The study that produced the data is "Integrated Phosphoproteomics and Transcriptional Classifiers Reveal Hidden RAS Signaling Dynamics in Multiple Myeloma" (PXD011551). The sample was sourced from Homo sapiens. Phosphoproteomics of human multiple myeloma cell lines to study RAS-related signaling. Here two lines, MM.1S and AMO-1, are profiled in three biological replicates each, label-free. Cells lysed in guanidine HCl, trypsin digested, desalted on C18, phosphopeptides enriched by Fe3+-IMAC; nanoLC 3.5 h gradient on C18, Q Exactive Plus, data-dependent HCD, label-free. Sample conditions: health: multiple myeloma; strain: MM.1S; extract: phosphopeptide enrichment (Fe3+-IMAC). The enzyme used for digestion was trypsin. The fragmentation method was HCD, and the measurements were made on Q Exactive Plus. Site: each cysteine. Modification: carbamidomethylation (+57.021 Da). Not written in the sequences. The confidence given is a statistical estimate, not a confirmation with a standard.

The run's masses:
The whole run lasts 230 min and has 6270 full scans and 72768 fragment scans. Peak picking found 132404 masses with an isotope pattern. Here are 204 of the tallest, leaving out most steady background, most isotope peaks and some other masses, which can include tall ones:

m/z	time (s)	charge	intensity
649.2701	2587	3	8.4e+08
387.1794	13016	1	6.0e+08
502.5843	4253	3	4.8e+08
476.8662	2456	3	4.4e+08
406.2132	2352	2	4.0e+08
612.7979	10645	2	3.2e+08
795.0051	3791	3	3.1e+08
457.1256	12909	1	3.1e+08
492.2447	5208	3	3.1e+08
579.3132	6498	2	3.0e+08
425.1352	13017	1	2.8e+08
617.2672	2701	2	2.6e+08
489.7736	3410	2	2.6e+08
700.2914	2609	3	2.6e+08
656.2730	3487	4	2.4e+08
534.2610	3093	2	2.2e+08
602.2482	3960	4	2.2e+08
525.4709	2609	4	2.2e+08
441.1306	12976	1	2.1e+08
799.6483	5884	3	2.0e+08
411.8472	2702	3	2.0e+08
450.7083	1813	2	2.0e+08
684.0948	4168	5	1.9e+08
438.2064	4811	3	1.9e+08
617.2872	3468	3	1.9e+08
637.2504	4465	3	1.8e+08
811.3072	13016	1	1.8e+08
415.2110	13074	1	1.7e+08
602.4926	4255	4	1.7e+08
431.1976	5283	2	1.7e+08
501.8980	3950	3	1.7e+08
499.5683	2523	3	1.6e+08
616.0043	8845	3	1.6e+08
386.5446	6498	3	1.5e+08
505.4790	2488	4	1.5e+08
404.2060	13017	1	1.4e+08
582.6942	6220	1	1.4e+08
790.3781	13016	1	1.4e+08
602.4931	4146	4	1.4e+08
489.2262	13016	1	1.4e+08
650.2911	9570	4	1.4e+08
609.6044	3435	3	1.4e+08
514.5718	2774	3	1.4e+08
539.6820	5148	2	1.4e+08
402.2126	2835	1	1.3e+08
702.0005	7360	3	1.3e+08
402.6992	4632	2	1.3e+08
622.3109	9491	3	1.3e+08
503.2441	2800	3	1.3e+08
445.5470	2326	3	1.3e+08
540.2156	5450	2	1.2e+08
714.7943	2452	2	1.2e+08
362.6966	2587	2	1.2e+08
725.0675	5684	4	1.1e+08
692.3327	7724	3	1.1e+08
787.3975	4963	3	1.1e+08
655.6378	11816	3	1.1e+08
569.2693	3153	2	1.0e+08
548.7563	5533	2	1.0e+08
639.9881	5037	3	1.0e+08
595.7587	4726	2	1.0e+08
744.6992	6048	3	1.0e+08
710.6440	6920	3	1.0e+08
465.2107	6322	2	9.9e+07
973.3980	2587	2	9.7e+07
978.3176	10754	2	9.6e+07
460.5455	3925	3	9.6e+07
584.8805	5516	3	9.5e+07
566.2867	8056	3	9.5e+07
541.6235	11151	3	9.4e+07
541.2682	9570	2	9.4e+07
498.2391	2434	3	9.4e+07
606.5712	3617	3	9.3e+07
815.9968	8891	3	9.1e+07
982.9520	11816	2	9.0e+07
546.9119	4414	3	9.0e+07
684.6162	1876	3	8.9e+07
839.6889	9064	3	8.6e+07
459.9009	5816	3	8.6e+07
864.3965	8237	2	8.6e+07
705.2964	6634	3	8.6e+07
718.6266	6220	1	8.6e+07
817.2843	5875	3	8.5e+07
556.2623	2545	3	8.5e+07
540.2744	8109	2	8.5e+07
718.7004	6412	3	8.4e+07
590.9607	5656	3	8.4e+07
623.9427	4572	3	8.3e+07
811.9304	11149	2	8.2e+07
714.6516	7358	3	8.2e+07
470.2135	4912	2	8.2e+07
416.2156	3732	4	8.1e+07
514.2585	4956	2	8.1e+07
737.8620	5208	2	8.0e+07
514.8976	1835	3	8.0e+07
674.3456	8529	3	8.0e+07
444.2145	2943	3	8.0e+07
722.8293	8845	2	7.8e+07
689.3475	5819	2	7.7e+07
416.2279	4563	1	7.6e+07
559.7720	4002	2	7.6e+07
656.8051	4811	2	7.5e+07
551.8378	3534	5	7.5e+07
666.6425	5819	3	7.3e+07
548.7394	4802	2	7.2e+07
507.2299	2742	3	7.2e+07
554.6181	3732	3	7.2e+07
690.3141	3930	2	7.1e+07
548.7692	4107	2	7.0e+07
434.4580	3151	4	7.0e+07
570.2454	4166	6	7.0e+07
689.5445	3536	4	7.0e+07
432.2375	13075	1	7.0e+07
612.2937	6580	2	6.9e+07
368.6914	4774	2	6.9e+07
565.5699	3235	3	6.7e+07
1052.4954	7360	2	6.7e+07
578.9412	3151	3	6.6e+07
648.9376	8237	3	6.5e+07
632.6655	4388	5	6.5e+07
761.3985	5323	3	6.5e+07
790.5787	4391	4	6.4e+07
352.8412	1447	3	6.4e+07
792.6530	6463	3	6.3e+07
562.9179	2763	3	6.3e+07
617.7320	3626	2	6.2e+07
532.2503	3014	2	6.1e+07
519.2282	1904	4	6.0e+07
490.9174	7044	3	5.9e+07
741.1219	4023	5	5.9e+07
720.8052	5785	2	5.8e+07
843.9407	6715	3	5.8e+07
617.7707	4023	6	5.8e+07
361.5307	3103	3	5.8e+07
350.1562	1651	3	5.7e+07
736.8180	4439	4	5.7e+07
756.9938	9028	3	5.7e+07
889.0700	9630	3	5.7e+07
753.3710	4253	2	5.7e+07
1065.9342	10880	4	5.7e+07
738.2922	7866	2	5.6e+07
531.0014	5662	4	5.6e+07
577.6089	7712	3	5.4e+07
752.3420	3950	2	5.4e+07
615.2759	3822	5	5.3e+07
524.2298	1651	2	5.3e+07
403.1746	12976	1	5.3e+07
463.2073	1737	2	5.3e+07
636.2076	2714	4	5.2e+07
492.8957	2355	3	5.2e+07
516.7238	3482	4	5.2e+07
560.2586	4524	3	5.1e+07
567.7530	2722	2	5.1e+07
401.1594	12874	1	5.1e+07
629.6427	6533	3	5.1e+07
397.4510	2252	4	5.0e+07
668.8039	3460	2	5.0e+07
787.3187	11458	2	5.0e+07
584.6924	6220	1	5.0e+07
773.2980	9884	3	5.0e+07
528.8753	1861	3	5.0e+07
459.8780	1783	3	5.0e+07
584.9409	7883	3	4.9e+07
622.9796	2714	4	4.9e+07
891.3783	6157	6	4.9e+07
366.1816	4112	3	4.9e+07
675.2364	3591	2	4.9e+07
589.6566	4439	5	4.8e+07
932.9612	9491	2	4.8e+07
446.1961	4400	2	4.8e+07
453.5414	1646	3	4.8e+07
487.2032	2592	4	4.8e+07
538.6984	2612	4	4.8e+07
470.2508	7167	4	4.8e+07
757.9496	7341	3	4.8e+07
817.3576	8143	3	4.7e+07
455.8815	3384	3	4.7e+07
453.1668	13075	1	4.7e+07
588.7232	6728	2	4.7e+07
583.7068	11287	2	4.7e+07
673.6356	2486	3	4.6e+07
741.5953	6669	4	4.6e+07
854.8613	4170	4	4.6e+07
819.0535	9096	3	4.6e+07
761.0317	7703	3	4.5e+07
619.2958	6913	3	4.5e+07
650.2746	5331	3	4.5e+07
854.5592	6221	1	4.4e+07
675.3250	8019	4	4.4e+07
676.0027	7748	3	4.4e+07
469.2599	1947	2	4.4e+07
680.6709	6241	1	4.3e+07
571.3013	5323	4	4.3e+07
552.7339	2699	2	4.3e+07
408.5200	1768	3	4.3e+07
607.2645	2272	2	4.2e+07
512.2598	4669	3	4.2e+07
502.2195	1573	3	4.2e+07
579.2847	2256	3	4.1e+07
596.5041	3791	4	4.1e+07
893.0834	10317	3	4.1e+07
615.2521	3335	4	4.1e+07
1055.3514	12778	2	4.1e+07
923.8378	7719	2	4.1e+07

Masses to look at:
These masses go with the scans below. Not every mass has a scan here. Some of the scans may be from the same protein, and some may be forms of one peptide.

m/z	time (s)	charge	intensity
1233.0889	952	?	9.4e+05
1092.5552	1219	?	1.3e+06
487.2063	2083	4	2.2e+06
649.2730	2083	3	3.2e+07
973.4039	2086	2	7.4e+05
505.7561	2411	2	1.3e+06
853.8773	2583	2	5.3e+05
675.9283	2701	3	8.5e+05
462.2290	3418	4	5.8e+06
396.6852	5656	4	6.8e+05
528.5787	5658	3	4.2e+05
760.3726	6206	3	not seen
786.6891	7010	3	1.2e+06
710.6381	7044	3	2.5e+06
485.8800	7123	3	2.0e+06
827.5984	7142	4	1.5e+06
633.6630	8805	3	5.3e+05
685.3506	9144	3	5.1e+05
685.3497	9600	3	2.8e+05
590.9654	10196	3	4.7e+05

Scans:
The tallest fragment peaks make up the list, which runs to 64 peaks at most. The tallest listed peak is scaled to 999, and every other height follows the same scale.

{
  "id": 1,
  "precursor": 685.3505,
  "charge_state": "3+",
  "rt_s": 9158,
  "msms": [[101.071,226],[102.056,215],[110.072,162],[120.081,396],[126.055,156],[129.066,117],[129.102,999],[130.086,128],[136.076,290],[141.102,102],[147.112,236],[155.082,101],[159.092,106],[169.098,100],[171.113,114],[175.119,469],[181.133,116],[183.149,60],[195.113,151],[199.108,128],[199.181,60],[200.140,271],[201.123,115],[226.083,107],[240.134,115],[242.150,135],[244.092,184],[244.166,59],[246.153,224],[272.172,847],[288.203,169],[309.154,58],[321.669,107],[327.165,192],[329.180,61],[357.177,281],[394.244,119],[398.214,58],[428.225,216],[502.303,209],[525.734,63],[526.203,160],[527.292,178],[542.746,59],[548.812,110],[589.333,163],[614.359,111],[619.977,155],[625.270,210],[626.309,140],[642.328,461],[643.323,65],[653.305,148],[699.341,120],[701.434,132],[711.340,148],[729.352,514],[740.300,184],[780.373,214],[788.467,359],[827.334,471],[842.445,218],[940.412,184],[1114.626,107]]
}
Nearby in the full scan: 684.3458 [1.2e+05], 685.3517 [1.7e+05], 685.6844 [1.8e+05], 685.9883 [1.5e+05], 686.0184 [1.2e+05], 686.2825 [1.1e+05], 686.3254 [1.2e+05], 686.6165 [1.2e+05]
Proposed peptide: KAPPPPISPTQLSDVSS(+79.97)PR
Match confidence: 0.85
Next best: KAPPPPISPTQLSDVS(+79.97)SPR (confidence 0.15)
Annotated peaks, assuming the first:
272.172,y2
729.352,y7-H3PO4
827.334,y7
175.119,y1
788.467,b8
200.140,b2
101.071,immonium Q
246.153,b5 2+
842.445,y8-H3PO4
428.225,y4-H3PO4
625.270,y5
502.303,int. PPPPI
327.165,int. PTQ
940.412,y8
740.300,y6
527.292,y5-H3PO4
589.333,int. PPPPIS
526.203,y4
195.113,int. PP
242.150,int. QL
701.434,b7
199.108,int. PT
394.244,b4
201.123,int. IS
171.113,int. PT-CO
614.359,b12 2+
548.812,b11-H2O 2+
1114.626,b11
141.102,int. AP-CO
169.098,int. AP
525.734,y9-H2O 2+
329.180,int. QLS
309.154,int. PTQ-H2O

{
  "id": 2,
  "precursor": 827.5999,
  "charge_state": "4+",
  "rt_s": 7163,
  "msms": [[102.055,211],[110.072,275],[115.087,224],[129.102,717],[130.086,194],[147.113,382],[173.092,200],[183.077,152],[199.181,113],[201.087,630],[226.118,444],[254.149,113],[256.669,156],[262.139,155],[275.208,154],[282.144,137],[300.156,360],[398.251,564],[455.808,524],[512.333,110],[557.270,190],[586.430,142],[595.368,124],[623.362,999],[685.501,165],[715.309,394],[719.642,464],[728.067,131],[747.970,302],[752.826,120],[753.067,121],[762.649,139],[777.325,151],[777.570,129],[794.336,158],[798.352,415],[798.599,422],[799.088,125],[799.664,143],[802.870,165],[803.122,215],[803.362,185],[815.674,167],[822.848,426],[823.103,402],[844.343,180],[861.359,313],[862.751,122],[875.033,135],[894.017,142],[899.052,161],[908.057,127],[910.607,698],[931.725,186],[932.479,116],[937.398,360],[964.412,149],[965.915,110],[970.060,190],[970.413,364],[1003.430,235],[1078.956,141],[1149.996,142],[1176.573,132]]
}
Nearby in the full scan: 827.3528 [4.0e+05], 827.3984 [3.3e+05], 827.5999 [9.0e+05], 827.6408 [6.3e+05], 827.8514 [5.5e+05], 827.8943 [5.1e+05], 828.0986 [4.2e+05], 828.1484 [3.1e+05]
Proposed peptide: EAVVDLHADDSRISEDET(+79.97)ERN(+0.98)GDDGTHDK via the M+1 peak
Match confidence: 0.55
Next best: EAVVDLHADDS(+79.97)RISEDETERNGDDGTHDK via the M+2 peak (confidence 0.15); EAVVDLHADDSRIS(+79.97)EDETERNGDDGTHDK via the M+2 peak (confidence 0.10)
Annotated peaks, assuming the first:
129.102,y1-H2O
201.087,b2
822.848,precursor-H2O 4+
823.103,precursor-H2O 4+ M+1
147.113,y1
300.156,b3
747.970,y19 3+
110.072,immonium H
102.055,a1
173.092,a2
130.086,y1-NH3
557.270,y5
970.060,b26 3+
844.343,y8
262.139,y2
183.077,b2-H2O
777.325,y27 4+
894.017,y23 3+
282.144,b3-H2O
777.570,y27 4+ M+1

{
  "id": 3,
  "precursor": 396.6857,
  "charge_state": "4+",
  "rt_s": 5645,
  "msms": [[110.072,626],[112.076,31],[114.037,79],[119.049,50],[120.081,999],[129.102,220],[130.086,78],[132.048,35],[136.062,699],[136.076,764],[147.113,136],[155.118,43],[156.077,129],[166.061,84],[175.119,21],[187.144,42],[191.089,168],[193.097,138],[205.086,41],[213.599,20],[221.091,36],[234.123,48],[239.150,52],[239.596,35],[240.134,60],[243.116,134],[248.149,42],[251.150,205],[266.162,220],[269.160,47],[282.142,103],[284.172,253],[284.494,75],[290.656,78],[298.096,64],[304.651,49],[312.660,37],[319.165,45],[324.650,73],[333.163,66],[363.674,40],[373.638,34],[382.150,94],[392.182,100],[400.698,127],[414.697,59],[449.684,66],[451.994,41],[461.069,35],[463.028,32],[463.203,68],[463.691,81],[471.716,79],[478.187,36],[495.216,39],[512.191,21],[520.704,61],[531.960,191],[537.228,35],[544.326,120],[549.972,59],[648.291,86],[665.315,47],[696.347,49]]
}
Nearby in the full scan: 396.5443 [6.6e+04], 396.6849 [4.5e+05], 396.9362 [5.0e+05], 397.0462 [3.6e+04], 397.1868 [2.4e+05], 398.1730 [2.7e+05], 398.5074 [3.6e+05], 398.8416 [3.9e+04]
Proposed peptide: KCHS(+79.97)LGYNFIHK
Match confidence: 0.99
Annotated peaks:
120.081,immonium F
136.076,immonium Y
110.072,immonium H
284.172,y2
266.162,y2-H2O
129.102,y1-H2O
251.150,int. IH
193.097,int. GY-CO
147.113,y1
544.326,y4
392.182,precursor-H2O 4+
382.150,b6 2+
648.291,y10 2+
463.691,b7 2+
471.716,b8-H3PO4 2+
130.086,y1-NH3
333.163,b6-H3PO4 2+
298.096,int. CH
520.704,b8 2+
414.697,b7-H3PO4 2+
304.651,b5-H3PO4 2+
665.315,b6-H3PO4
205.086,b3-NH3 2+
495.216,b4-H3PO4
221.091,int. GY
373.638,b6-NH3 2+
512.191,b8-NH3 2+
213.599,b3 2+

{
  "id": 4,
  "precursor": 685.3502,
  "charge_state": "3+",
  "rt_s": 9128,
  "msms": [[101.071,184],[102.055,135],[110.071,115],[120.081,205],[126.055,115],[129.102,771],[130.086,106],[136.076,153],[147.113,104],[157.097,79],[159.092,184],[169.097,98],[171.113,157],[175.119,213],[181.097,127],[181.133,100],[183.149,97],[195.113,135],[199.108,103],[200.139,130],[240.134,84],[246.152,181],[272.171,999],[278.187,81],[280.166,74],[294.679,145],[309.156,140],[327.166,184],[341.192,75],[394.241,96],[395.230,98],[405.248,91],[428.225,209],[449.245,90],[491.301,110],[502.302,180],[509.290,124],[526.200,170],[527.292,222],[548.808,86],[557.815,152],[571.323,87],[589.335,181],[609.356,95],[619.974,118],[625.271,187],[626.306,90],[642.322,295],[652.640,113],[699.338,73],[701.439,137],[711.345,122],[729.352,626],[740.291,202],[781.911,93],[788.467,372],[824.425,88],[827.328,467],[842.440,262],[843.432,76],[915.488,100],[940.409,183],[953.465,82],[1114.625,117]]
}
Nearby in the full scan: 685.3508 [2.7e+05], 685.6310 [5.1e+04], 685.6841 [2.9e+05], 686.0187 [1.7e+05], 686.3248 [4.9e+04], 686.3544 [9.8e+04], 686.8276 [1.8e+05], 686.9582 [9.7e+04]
Same precursor as scan 1. The peaks in common include that scan's b11, y1, y2, y4, y5, y6, y7 and y8.
Proposed peptide: KAPPPPISPTQLSDVSS(+79.97)PR
Match confidence: 0.98
Annotated peaks:
272.171,y2
729.352,y7-H3PO4
827.328,y7
788.467,b8
642.322,y6-H3PO4
842.440,y8-H3PO4
527.292,y5-H3PO4
175.119,y1
428.225,y4-H3PO4
740.291,y6
625.271,y5
101.071,immonium Q
327.166,int. PTQ
940.409,y8
589.335,int. PPPPIS
246.152,b5 2+
502.302,int. PPPPI
526.200,y4
171.113,int. PT-CO
557.815,b11 2+
294.679,b6 2+
309.156,int. PTQ-H2O
701.439,b7
195.113,int. PP
200.139,b2
181.097,int. PT-H2O
1114.625,b11
491.301,b5
199.108,int. PT
169.097,int. AP
395.230,int. PPIS
394.241,b4
781.911,y15-H3PO4 2+
405.248,int. PPPI
571.323,b6-NH3
548.808,b11-H2O 2+
341.192,y3-H3PO4
280.166,b3-NH3

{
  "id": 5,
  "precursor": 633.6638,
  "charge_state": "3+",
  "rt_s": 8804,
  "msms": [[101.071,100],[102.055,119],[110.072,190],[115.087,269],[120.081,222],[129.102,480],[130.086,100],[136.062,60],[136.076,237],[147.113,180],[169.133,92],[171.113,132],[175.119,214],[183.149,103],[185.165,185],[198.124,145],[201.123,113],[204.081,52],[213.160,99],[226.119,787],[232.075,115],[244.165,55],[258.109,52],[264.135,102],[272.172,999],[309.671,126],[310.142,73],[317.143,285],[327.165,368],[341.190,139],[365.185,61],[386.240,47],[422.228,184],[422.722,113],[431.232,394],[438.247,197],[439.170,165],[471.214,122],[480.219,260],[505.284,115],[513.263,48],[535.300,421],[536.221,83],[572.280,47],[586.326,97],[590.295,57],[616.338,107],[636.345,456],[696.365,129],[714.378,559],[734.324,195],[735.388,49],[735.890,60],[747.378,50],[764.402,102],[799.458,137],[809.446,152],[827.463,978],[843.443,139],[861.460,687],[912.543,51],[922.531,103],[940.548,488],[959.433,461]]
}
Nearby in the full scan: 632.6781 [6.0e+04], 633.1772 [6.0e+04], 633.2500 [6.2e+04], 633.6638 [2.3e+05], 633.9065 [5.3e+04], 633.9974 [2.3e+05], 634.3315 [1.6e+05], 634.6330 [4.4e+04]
Proposed peptide: KSVAAEGALLPQTPPS(+79.97)PR
Match confidence: 0.99
Annotated peaks:
272.172,y2
827.463,b9
226.119,int. PQ
861.460,y8-H3PO4
714.378,b8
940.548,b10
959.433,y8
636.345,y6-H3PO4
535.300,y5-H3PO4
431.232,y8-H3PO4 2+
327.165,int. PQT
317.143,y5 2+
480.219,y8 2+
175.119,y1
438.247,y4-H3PO4
734.324,y6
439.170,y3
809.446,b9-H2O
198.124,b2-H2O
341.190,y3-H3PO4
171.113,int. VA
696.365,b8-H2O
471.214,y8-H2O 2+
102.055,immonium E
922.531,b10-H2O
764.402,y7-H3PO4
101.071,immonium Q
536.221,y4
258.109,int. AEG
386.240,b4

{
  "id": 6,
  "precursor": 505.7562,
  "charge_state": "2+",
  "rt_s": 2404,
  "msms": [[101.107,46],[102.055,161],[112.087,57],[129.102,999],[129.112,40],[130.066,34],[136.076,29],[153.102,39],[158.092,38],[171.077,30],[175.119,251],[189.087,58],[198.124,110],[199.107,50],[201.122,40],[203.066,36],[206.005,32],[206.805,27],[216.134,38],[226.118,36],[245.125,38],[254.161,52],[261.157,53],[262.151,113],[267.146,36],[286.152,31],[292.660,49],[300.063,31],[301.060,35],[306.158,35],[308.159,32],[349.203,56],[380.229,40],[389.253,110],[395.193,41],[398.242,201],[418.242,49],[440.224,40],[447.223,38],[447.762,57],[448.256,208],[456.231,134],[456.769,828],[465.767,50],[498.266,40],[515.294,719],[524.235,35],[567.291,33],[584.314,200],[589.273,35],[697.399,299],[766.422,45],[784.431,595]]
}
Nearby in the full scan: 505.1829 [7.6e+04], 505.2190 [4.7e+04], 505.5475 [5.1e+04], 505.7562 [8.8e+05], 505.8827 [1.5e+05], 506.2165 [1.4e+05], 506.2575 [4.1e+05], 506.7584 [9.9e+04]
Proposed peptide: KSLS(+79.97)PGVSR
Match confidence: 0.99
Annotated peaks:
456.769,precursor-H3PO4 2+
515.294,y5
784.431,y8-H3PO4
697.399,y7-H3PO4
175.119,y1
398.242,b4-H3PO4
584.314,y6-H3PO4
262.151,y2
198.124,b2-H2O
112.087,immonium R-NH3
349.203,y7-H3PO4 2+
199.107,b2-NH3
292.660,y6-H3PO4 2+
418.242,y4
101.107,a1
498.266,y5-NH3
201.122,int. SL
158.092,y1-NH3
216.134,b2
245.125,y2-NH3

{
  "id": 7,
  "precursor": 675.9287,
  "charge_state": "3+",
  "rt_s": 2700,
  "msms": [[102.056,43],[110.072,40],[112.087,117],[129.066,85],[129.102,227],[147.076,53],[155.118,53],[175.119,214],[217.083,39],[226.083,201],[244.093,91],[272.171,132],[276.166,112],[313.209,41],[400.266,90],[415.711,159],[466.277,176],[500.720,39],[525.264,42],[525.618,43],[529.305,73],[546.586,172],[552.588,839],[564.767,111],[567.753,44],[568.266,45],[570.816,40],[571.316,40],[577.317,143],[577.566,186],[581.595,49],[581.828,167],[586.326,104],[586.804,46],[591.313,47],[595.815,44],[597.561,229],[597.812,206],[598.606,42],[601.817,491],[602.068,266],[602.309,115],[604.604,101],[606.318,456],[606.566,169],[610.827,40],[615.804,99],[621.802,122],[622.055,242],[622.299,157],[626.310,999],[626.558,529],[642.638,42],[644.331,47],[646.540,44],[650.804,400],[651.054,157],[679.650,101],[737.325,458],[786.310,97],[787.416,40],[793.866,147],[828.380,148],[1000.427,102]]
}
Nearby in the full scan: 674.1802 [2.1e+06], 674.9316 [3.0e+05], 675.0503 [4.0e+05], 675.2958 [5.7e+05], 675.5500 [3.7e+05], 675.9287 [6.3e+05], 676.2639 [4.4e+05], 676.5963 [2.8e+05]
Proposed peptide: SS(+79.97)SISEEKGDS(+79.97)DDEKPR
Match confidence: 0.40
Next best: S(+79.97)SSISEEKGDS(+79.97)DDEKPR (confidence 0.35); SSS(+79.97)ISEEKGDS(+79.97)DDEKPR (confidence 0.25)
Annotated peaks, assuming the first:
737.325,y13-H3PO4 2+
175.119,y1
828.380,y7-H3PO4
793.866,y14-H3PO4 2+
272.171,y2
112.087,immonium R-NH3
564.767,y10-H3PO4 2+
1000.427,y9-H3PO4
786.310,y13 2+
244.093,b3-H3PO4
400.266,y3
529.305,y4
644.331,y5
102.056,immonium E
500.720,y9-H3PO4 2+

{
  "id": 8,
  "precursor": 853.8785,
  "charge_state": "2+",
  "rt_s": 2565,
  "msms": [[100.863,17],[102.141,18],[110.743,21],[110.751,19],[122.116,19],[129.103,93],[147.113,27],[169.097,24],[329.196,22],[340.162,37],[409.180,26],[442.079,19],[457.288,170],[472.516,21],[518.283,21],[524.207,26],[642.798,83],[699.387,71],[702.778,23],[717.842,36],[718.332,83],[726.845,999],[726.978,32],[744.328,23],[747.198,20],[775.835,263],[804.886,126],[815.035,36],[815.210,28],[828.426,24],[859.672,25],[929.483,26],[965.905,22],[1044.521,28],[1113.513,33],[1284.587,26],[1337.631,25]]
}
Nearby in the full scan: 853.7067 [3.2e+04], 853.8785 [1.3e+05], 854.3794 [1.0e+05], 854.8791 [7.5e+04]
Proposed peptide: GVPAGNS(+79.97)DTEGGQPGRK
Match confidence: 0.99
Annotated peaks:
726.845,y15-H3PO4 2+
775.835,y15 2+
457.288,y4
804.886,precursor-H3PO4 2+
129.103,a2
642.798,y13-H3PO4 2+
699.387,y7
340.162,int. PAGN
1113.513,y11-H3PO4
1044.521,y10
147.113,y1
1284.587,y13-H3PO4
929.483,y9
169.097,int. PA
828.426,y8

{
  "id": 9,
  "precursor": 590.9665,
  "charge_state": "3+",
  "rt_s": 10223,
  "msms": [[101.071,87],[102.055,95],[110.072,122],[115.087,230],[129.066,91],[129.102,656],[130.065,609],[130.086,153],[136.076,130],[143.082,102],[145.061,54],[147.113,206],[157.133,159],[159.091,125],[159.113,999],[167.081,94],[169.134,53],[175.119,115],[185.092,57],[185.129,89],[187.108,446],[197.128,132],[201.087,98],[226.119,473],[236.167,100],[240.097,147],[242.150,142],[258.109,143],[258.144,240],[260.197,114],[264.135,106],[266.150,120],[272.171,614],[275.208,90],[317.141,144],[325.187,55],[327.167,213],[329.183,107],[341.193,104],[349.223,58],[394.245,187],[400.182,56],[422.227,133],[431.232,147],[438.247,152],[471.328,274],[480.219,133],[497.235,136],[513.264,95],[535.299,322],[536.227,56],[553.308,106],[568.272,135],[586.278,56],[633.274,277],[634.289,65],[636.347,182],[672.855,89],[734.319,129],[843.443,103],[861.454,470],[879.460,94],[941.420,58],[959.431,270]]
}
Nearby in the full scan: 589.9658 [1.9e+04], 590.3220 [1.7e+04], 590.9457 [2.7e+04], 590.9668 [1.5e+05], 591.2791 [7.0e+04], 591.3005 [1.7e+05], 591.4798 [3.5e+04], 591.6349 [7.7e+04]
Compared with scan 5, this peptide measures about 128.09 Da lighter. Shared peaks include scan 5's y1, y2, y4, y5 2+, y6, y8 and y8 2+. Moved by the same mass: scan 5's b4 to 258.144 (b3 here), b8 to 586.278 (b7 here).
Proposed peptide: SVAAEGALLPQTPPS(+79.97)PR
Match confidence: 0.99
Annotated peaks:
159.113,a2
272.171,y2
226.119,int. PQ
861.454,y8-H3PO4
187.108,b2
535.299,y5-H3PO4
633.274,y5
959.431,y8
258.144,b3
115.087,int. AA-CO
327.167,int. PQT
636.347,y6-H3PO4
157.133,int. AL-CO
438.247,y4-H3PO4
240.097,int. AEG-H2O
431.232,y8-H3PO4 2+
317.141,y5 2+
258.109,int. AEG
242.150,int. VAA
497.235,b6-H2O
568.272,b7-H2O
480.219,y8 2+
734.319,y6
175.119,y1
329.183,b4
341.193,y3-H3PO4
143.082,int. AA
201.087,int. AE
102.055,immonium E
129.066,int. GA
185.129,int. AL
672.855,y13-H3PO4 2+
101.071,immonium Q
941.420,y8-H2O
536.227,y4
586.278,b7

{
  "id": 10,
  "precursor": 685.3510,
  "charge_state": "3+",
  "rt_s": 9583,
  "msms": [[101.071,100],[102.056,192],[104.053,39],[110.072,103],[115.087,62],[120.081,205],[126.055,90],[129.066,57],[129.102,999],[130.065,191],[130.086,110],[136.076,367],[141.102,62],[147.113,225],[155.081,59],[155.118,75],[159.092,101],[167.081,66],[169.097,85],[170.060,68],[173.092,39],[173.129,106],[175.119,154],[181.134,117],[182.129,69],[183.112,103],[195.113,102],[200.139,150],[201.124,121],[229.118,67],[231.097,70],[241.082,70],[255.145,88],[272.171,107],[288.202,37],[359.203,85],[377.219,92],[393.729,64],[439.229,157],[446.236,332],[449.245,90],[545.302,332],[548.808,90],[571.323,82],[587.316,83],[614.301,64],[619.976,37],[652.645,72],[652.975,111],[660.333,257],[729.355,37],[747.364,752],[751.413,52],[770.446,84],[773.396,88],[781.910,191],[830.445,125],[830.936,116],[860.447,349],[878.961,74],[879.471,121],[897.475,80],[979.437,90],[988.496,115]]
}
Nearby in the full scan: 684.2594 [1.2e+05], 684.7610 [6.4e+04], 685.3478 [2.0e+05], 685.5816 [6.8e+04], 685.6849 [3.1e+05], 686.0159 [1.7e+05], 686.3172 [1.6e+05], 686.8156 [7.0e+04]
The same precursor as scan 1, but 7 min later. A modification may sit on another residue here, which would move the fragments between the two sites. Recurring here: scan 1's b2, y1 and y2.
Proposed peptide: KAPPPPIS(+79.97)PTQLSDVSSPR
Match confidence: 0.95
Annotated peaks:
747.364,y7
860.447,y8
446.236,y4
545.302,y5
660.333,y6
781.910,y15-H3PO4 2+
175.119,y1
200.139,b2
830.445,y16-H3PO4 2+
201.124,int. LS
988.496,y9
272.171,y2
173.129,int. LS-CO
183.112,b2-NH3
195.113,int. PP
101.071,immonium Q
377.219,b4-NH3
548.808,b11-H3PO4 2+
255.145,y2-NH3
169.097,int. AP
359.203,y3
770.446,b8-H3PO4
571.323,b6-NH3
878.961,y17-H3PO4 2+
182.129,b2-H2O
141.102,int. AP-CO
729.355,y7-H2O

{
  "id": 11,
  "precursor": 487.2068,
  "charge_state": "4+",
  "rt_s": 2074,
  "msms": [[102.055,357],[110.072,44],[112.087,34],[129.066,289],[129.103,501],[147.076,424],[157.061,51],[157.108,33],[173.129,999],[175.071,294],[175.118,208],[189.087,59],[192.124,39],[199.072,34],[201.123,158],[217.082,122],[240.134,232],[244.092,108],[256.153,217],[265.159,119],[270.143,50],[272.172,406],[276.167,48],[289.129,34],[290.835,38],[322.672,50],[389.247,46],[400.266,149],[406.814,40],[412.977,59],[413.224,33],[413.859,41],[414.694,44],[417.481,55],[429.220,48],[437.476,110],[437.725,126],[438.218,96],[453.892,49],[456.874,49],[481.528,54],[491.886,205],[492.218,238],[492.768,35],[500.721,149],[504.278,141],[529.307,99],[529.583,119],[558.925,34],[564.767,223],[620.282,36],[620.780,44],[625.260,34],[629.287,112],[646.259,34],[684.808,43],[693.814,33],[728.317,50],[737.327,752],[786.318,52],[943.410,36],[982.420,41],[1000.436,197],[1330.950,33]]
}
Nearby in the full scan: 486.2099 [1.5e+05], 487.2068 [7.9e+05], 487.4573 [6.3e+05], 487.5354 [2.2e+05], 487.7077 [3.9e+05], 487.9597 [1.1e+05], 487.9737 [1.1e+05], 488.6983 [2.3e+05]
Proposed peptide: SSSISEEKGDS(+79.97)DDEKPR
Match confidence: 0.99
Annotated peaks:
173.129,int. SI-CO
737.327,y13-H3PO4 2+
147.076,a2
272.172,y2
102.055,immonium E
175.071,b2
564.767,y10-H3PO4 2+
256.153,y4-H2O 2+
175.118,y1
1000.436,y9-H3PO4
201.123,int. SI
500.721,y9-H3PO4 2+
400.266,y3
217.082,int. SE
265.159,y4 2+
629.287,y11-H3PO4 2+
244.092,b3-H2O
529.307,y4
189.087,int. SE-CO
786.318,y13 2+
157.061,b2-H2O
322.672,y5 2+
414.694,y7-H3PO4 2+
192.124,y3-NH3 2+
943.410,y8-H3PO4
112.087,immonium R-NH3
199.072,int. SE-H2O
157.108,y1-H2O
693.814,y12-H3PO4 2+

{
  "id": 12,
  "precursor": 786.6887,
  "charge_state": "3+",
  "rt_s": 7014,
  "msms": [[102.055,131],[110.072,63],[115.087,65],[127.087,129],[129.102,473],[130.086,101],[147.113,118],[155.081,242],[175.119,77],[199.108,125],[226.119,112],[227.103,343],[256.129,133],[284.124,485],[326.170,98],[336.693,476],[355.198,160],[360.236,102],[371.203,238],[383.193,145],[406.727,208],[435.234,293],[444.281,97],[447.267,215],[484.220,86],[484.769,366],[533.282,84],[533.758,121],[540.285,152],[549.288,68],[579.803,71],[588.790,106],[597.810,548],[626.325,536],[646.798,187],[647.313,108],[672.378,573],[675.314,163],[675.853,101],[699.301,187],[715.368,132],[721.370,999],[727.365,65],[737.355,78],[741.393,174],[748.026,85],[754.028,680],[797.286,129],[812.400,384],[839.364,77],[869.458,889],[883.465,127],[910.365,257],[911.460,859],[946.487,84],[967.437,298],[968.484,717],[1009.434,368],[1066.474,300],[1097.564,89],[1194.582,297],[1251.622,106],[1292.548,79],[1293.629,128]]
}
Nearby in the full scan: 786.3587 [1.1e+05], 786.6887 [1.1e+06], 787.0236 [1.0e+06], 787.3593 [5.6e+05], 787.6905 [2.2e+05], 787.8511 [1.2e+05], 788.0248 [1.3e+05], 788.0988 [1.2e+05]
Proposed peptide: S(+79.97)AASREDLVGPEVGAS(+79.97)PQSGRK
Match confidence: 0.90
Next best: SAAS(+79.97)REDLVGPEVGAS(+79.97)PQSGRK (confidence 0.10)
Annotated peaks, assuming the first:
869.458,y9-H3PO4
911.460,b9-H3PO4
968.484,b10-H3PO4
754.028,precursor-H3PO4 3+
672.378,y6
597.810,y12-H3PO4 2+
626.325,y13-H3PO4 2+
284.124,int. GPE
336.693,y6 2+
129.102,y1-H2O
812.400,b8-H3PO4
1009.434,b9
484.769,y10-H3PO4 2+
227.103,int. PE
967.437,y9
1194.582,b12-H3PO4
435.234,y9-H3PO4 2+
910.365,b8
155.081,int. GP
371.203,y7-H3PO4 2+
447.267,y4
406.727,y8-H3PO4 2+
699.301,b7-H3PO4
646.798,y12 2+
741.393,y7-H3PO4
675.314,y13 2+
383.193,int. VGPE
102.055,immonium E
127.087,int. GP-CO
797.286,b7
1293.629,b13-H3PO4
199.108,int. PE-CO
533.758,y10 2+
147.113,y1
226.119,int. PQ
360.236,y3
675.853,y14-H3PO4 2+
130.086,y1-NH3
326.170,int. PEV
1097.564,y11-H3PO4
484.220,y9 2+
1292.548,b12
549.288,y11-H3PO4 2+

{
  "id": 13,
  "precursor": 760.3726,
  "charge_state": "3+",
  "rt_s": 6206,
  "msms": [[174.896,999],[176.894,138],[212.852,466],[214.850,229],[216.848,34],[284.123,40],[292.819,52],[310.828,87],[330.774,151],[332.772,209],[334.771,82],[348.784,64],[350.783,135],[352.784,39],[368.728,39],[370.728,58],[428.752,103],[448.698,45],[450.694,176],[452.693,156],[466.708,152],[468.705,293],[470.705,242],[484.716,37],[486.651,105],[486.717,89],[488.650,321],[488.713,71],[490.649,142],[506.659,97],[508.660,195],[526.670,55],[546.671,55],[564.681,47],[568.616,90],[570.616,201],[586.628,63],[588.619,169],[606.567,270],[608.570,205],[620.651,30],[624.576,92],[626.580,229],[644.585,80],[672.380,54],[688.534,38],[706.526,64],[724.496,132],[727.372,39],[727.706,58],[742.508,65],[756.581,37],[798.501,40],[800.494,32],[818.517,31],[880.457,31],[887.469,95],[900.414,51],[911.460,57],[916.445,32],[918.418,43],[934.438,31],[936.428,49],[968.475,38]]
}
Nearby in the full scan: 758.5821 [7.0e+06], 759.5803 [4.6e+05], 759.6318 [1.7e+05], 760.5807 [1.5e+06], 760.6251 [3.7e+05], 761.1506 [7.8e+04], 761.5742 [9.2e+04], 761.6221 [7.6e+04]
Proposed peptide: S(+79.97)AASREDLVGPEVGASPQSGRK via the M+1 peak
Match confidence: 0.50
Next best: SAAS(+79.97)REDLVGPEVGASPQSGRK via the M+1 peak (confidence 0.10)
Annotated peaks, assuming the first:
887.469,y9
727.706,precursor-H3PO4 3+ M+1
911.460,b9-H3PO4
672.380,y6
727.372,precursor-H3PO4 3+
968.475,b10-H3PO4

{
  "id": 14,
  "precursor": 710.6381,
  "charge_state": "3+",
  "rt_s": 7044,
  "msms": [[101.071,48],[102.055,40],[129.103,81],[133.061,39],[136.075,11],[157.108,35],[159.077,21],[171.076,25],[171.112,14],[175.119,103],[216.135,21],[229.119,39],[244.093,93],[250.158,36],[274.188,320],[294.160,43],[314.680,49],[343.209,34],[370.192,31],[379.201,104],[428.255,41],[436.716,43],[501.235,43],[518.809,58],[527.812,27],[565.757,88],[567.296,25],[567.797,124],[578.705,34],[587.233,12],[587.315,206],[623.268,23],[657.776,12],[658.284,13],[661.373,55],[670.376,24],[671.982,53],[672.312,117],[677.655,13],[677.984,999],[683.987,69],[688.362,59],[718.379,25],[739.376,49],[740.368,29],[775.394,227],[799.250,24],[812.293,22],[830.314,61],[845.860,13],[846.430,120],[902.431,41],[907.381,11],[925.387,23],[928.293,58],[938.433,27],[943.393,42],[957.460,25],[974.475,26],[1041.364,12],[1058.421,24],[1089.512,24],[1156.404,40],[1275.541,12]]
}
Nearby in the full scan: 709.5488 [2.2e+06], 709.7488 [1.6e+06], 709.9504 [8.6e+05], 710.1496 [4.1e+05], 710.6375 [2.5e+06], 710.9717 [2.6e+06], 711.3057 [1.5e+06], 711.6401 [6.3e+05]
Proposed peptide: DGSKS(+79.97)EDELDQASTPTDVR
Match confidence: 0.65
Next best: DGS(+79.97)KSEDELDQASTPTDVR (confidence 0.30)
Annotated peaks, assuming the first:
274.188,y2
775.394,y7
587.315,y5
846.430,y8
175.119,y1
244.093,int. DQ
830.314,b8-H3PO4
688.362,y6
928.293,b8
101.071,immonium Q
294.160,y5 2+
943.393,b9-H3PO4
102.055,immonium E
1156.404,b10
229.119,int. LD
157.108,y1-H2O
578.705,b10 2+
957.460,y9-NH3
1089.512,y10
799.250,b7
1058.421,b10-H3PO4
159.077,int. AS
216.135,int. SK

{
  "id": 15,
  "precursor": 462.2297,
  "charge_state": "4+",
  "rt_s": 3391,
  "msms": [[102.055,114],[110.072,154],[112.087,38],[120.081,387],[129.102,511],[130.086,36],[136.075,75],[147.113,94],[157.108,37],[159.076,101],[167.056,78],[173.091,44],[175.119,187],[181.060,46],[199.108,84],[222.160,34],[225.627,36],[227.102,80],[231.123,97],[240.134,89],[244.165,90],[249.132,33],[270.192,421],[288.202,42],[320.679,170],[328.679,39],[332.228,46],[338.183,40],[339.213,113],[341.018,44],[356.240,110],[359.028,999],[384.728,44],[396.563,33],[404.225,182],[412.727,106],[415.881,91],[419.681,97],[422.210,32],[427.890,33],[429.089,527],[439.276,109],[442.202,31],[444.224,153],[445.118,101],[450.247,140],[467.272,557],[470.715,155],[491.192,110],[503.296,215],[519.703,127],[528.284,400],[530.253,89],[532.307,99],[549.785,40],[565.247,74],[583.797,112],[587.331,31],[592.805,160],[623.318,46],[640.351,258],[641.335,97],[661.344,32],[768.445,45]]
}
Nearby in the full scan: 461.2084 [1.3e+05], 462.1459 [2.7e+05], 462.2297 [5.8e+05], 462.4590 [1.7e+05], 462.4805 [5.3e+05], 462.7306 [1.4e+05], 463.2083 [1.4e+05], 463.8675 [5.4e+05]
Proposed peptide: RLS(+79.97)QPESAEKHVTQR
Match confidence: 0.99
Annotated peaks:
467.272,b4-H3PO4
270.192,b2
528.284,y9 2+
640.351,y5
503.296,y4
175.119,y1
404.225,y3
320.679,y5 2+
592.805,y10 2+
110.072,immonium H
102.055,immonium E
339.213,b3-H3PO4
583.797,y10-H2O 2+
641.335,y11 2+
565.247,b4
768.445,y6
384.728,y6 2+
338.183,int. HVT
112.087,immonium R-NH3
157.108,y1-H2O
427.890,y11 3+

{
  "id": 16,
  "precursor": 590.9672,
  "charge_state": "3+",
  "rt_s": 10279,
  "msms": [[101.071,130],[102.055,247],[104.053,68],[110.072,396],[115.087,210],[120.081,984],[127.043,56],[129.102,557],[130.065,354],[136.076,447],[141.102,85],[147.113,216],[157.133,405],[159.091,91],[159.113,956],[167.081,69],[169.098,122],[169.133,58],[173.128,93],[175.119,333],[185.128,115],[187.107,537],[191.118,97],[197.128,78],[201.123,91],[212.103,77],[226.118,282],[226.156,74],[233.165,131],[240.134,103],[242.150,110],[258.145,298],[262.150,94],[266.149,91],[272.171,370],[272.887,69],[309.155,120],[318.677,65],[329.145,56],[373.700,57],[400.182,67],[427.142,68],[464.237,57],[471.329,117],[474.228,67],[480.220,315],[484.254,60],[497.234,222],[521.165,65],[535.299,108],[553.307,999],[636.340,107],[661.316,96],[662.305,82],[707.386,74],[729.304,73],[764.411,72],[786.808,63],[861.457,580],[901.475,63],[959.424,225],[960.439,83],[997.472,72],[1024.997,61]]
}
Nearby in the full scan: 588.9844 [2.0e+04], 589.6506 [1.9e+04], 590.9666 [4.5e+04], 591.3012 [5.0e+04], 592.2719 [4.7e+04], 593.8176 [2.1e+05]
The same precursor as scan 9. A modification may sit on another residue here, which would move the fragments between the two sites. The peaks in common include scan 9's b2, b3, y1, y2, y8 and y8 2+.
Proposed peptide: SVAAEGALLPQT(+79.97)PPSPR
Match confidence: 0.98
Annotated peaks:
553.307,y5
159.113,a2
861.457,y8-H3PO4
187.107,b2
157.133,int. AL-CO
272.171,y2
175.119,y1
480.220,y8 2+
258.145,b3
226.118,int. PQ
102.055,immonium E
959.424,y8
497.234,b6-H2O
101.071,immonium Q
169.098,b2-H2O
185.128,int. AL
242.150,int. VAA
535.299,y5-H2O
636.340,y6-H3PO4
240.134,b3-H2O
318.677,y6-H3PO4 2+
329.145,int. AAEG

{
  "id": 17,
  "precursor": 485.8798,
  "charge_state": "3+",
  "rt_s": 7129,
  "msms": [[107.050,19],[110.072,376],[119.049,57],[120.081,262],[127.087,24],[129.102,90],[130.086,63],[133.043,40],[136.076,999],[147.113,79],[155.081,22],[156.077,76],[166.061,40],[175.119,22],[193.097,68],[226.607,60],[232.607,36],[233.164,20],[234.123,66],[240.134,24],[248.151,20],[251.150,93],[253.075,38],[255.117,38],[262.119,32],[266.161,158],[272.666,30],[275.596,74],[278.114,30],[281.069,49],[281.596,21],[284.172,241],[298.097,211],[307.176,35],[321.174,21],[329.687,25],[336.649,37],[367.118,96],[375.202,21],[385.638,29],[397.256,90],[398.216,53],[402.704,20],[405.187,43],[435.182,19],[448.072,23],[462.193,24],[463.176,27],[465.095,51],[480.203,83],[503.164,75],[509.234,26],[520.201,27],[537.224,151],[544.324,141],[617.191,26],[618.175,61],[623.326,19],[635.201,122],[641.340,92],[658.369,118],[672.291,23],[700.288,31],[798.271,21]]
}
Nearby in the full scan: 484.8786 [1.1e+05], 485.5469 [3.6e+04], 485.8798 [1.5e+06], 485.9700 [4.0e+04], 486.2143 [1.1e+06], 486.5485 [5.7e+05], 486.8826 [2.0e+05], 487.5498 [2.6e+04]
Against scan 3, this peptide measures about 128.10 Da lighter. Recurring here: scan 3's y1, y2 and y4.
Proposed peptide: CHS(+79.97)LGYNFIHK
Match confidence: 0.99
Annotated peaks:
136.076,immonium Y
110.072,immonium H
120.081,immonium F
284.172,y2
298.097,b2
266.161,y2-H2O
537.224,b5-H3PO4
544.324,y4
635.201,b5
658.369,y5
367.118,b3-H3PO4
251.150,int. IH
641.340,y5-NH3
397.256,y3
129.102,y1-H2O
480.203,precursor-NH3 3+
147.113,y1
234.123,int. NF-CO
130.086,y1-NH3
398.216,int. FIH
465.095,b3
133.043,a1
262.119,int. NF
700.288,b6-H3PO4
272.666,y4 2+
278.114,int. YN
617.191,b5-H2O
329.687,y5 2+
375.202,int. NFI
798.271,b6
321.174,y5-NH3 2+
402.704,y6-NH3 2+

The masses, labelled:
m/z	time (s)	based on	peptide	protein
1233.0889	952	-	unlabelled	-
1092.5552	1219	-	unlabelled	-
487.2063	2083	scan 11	SSSISEEKGDS(+79.97)DDEKPR	ACIN1
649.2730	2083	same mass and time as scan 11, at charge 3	SSSISEEKGDS(+79.97)DDEKPR	ACIN1
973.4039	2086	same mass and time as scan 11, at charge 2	SSSISEEKGDS(+79.97)DDEKPR	ACIN1
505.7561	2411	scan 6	KSLS(+79.97)PGVSR	ACIN1
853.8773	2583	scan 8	GVPAGNS(+79.97)DTEGGQPGRK	ACIN1
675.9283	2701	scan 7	SS(+79.97)SISEEKGDS(+79.97)DDEKPR (site uncertain)	ACIN1
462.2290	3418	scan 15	RLS(+79.97)QPESAEKHVTQR	ACIN1
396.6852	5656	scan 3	KCHS(+79.97)LGYNFIHK	RALGPS2
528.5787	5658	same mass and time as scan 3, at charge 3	KCHS(+79.97)LGYNFIHK	RALGPS2
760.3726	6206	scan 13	S(+79.97)AASREDLVGPEVGASPQSGRK via the M+1 peak (uncertain)	RALGPS2, if the peptide is right
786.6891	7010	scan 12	S(+79.97)AASREDLVGPEVGAS(+79.97)PQSGRK (site uncertain)	RALGPS2
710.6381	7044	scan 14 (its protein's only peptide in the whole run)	DGSKS(+79.97)EDELDQASTPTDVR (site uncertain)	CCND2 (rests on one peptide)
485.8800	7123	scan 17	CHS(+79.97)LGYNFIHK	RALGPS2
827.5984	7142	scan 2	EAVVDLHADDSRISEDET(+79.97)ERN(+0.98)GDDGTHDK via the M+1 peak (modification uncertain)	ACIN1
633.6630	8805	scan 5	KSVAAEGALLPQTPPS(+79.97)PR	RALGPS2
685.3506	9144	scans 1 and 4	KAPPPPISPTQLSDVSS(+79.97)PR	RAI14
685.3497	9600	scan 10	KAPPPPIS(+79.97)PTQLSDVSSPR	RAI14
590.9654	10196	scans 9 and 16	SVAAEGALLPQTPPS(+79.97)PR	RALGPS2

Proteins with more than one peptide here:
- Scans 2, 6, 7, 8, 11 and 15: 5 peptides of Apoptotic chromatin condensation inducer in the nucleus (ACIN1, Q9UKV3). These scans cover residues 206-222, 654-662, 708-722, 832-848 and 885-913 of its 1341 residues.
- Scans 3, 5, 9, 12, 16 and 17: 5 peptides of Ras-specific guanine nucleotide-releasing factor RalGPS2 (RALGPS2, Q86X27). These scans cover residues 293-331 and 340-351 of its 583 residues. Scan 13 may belong here too.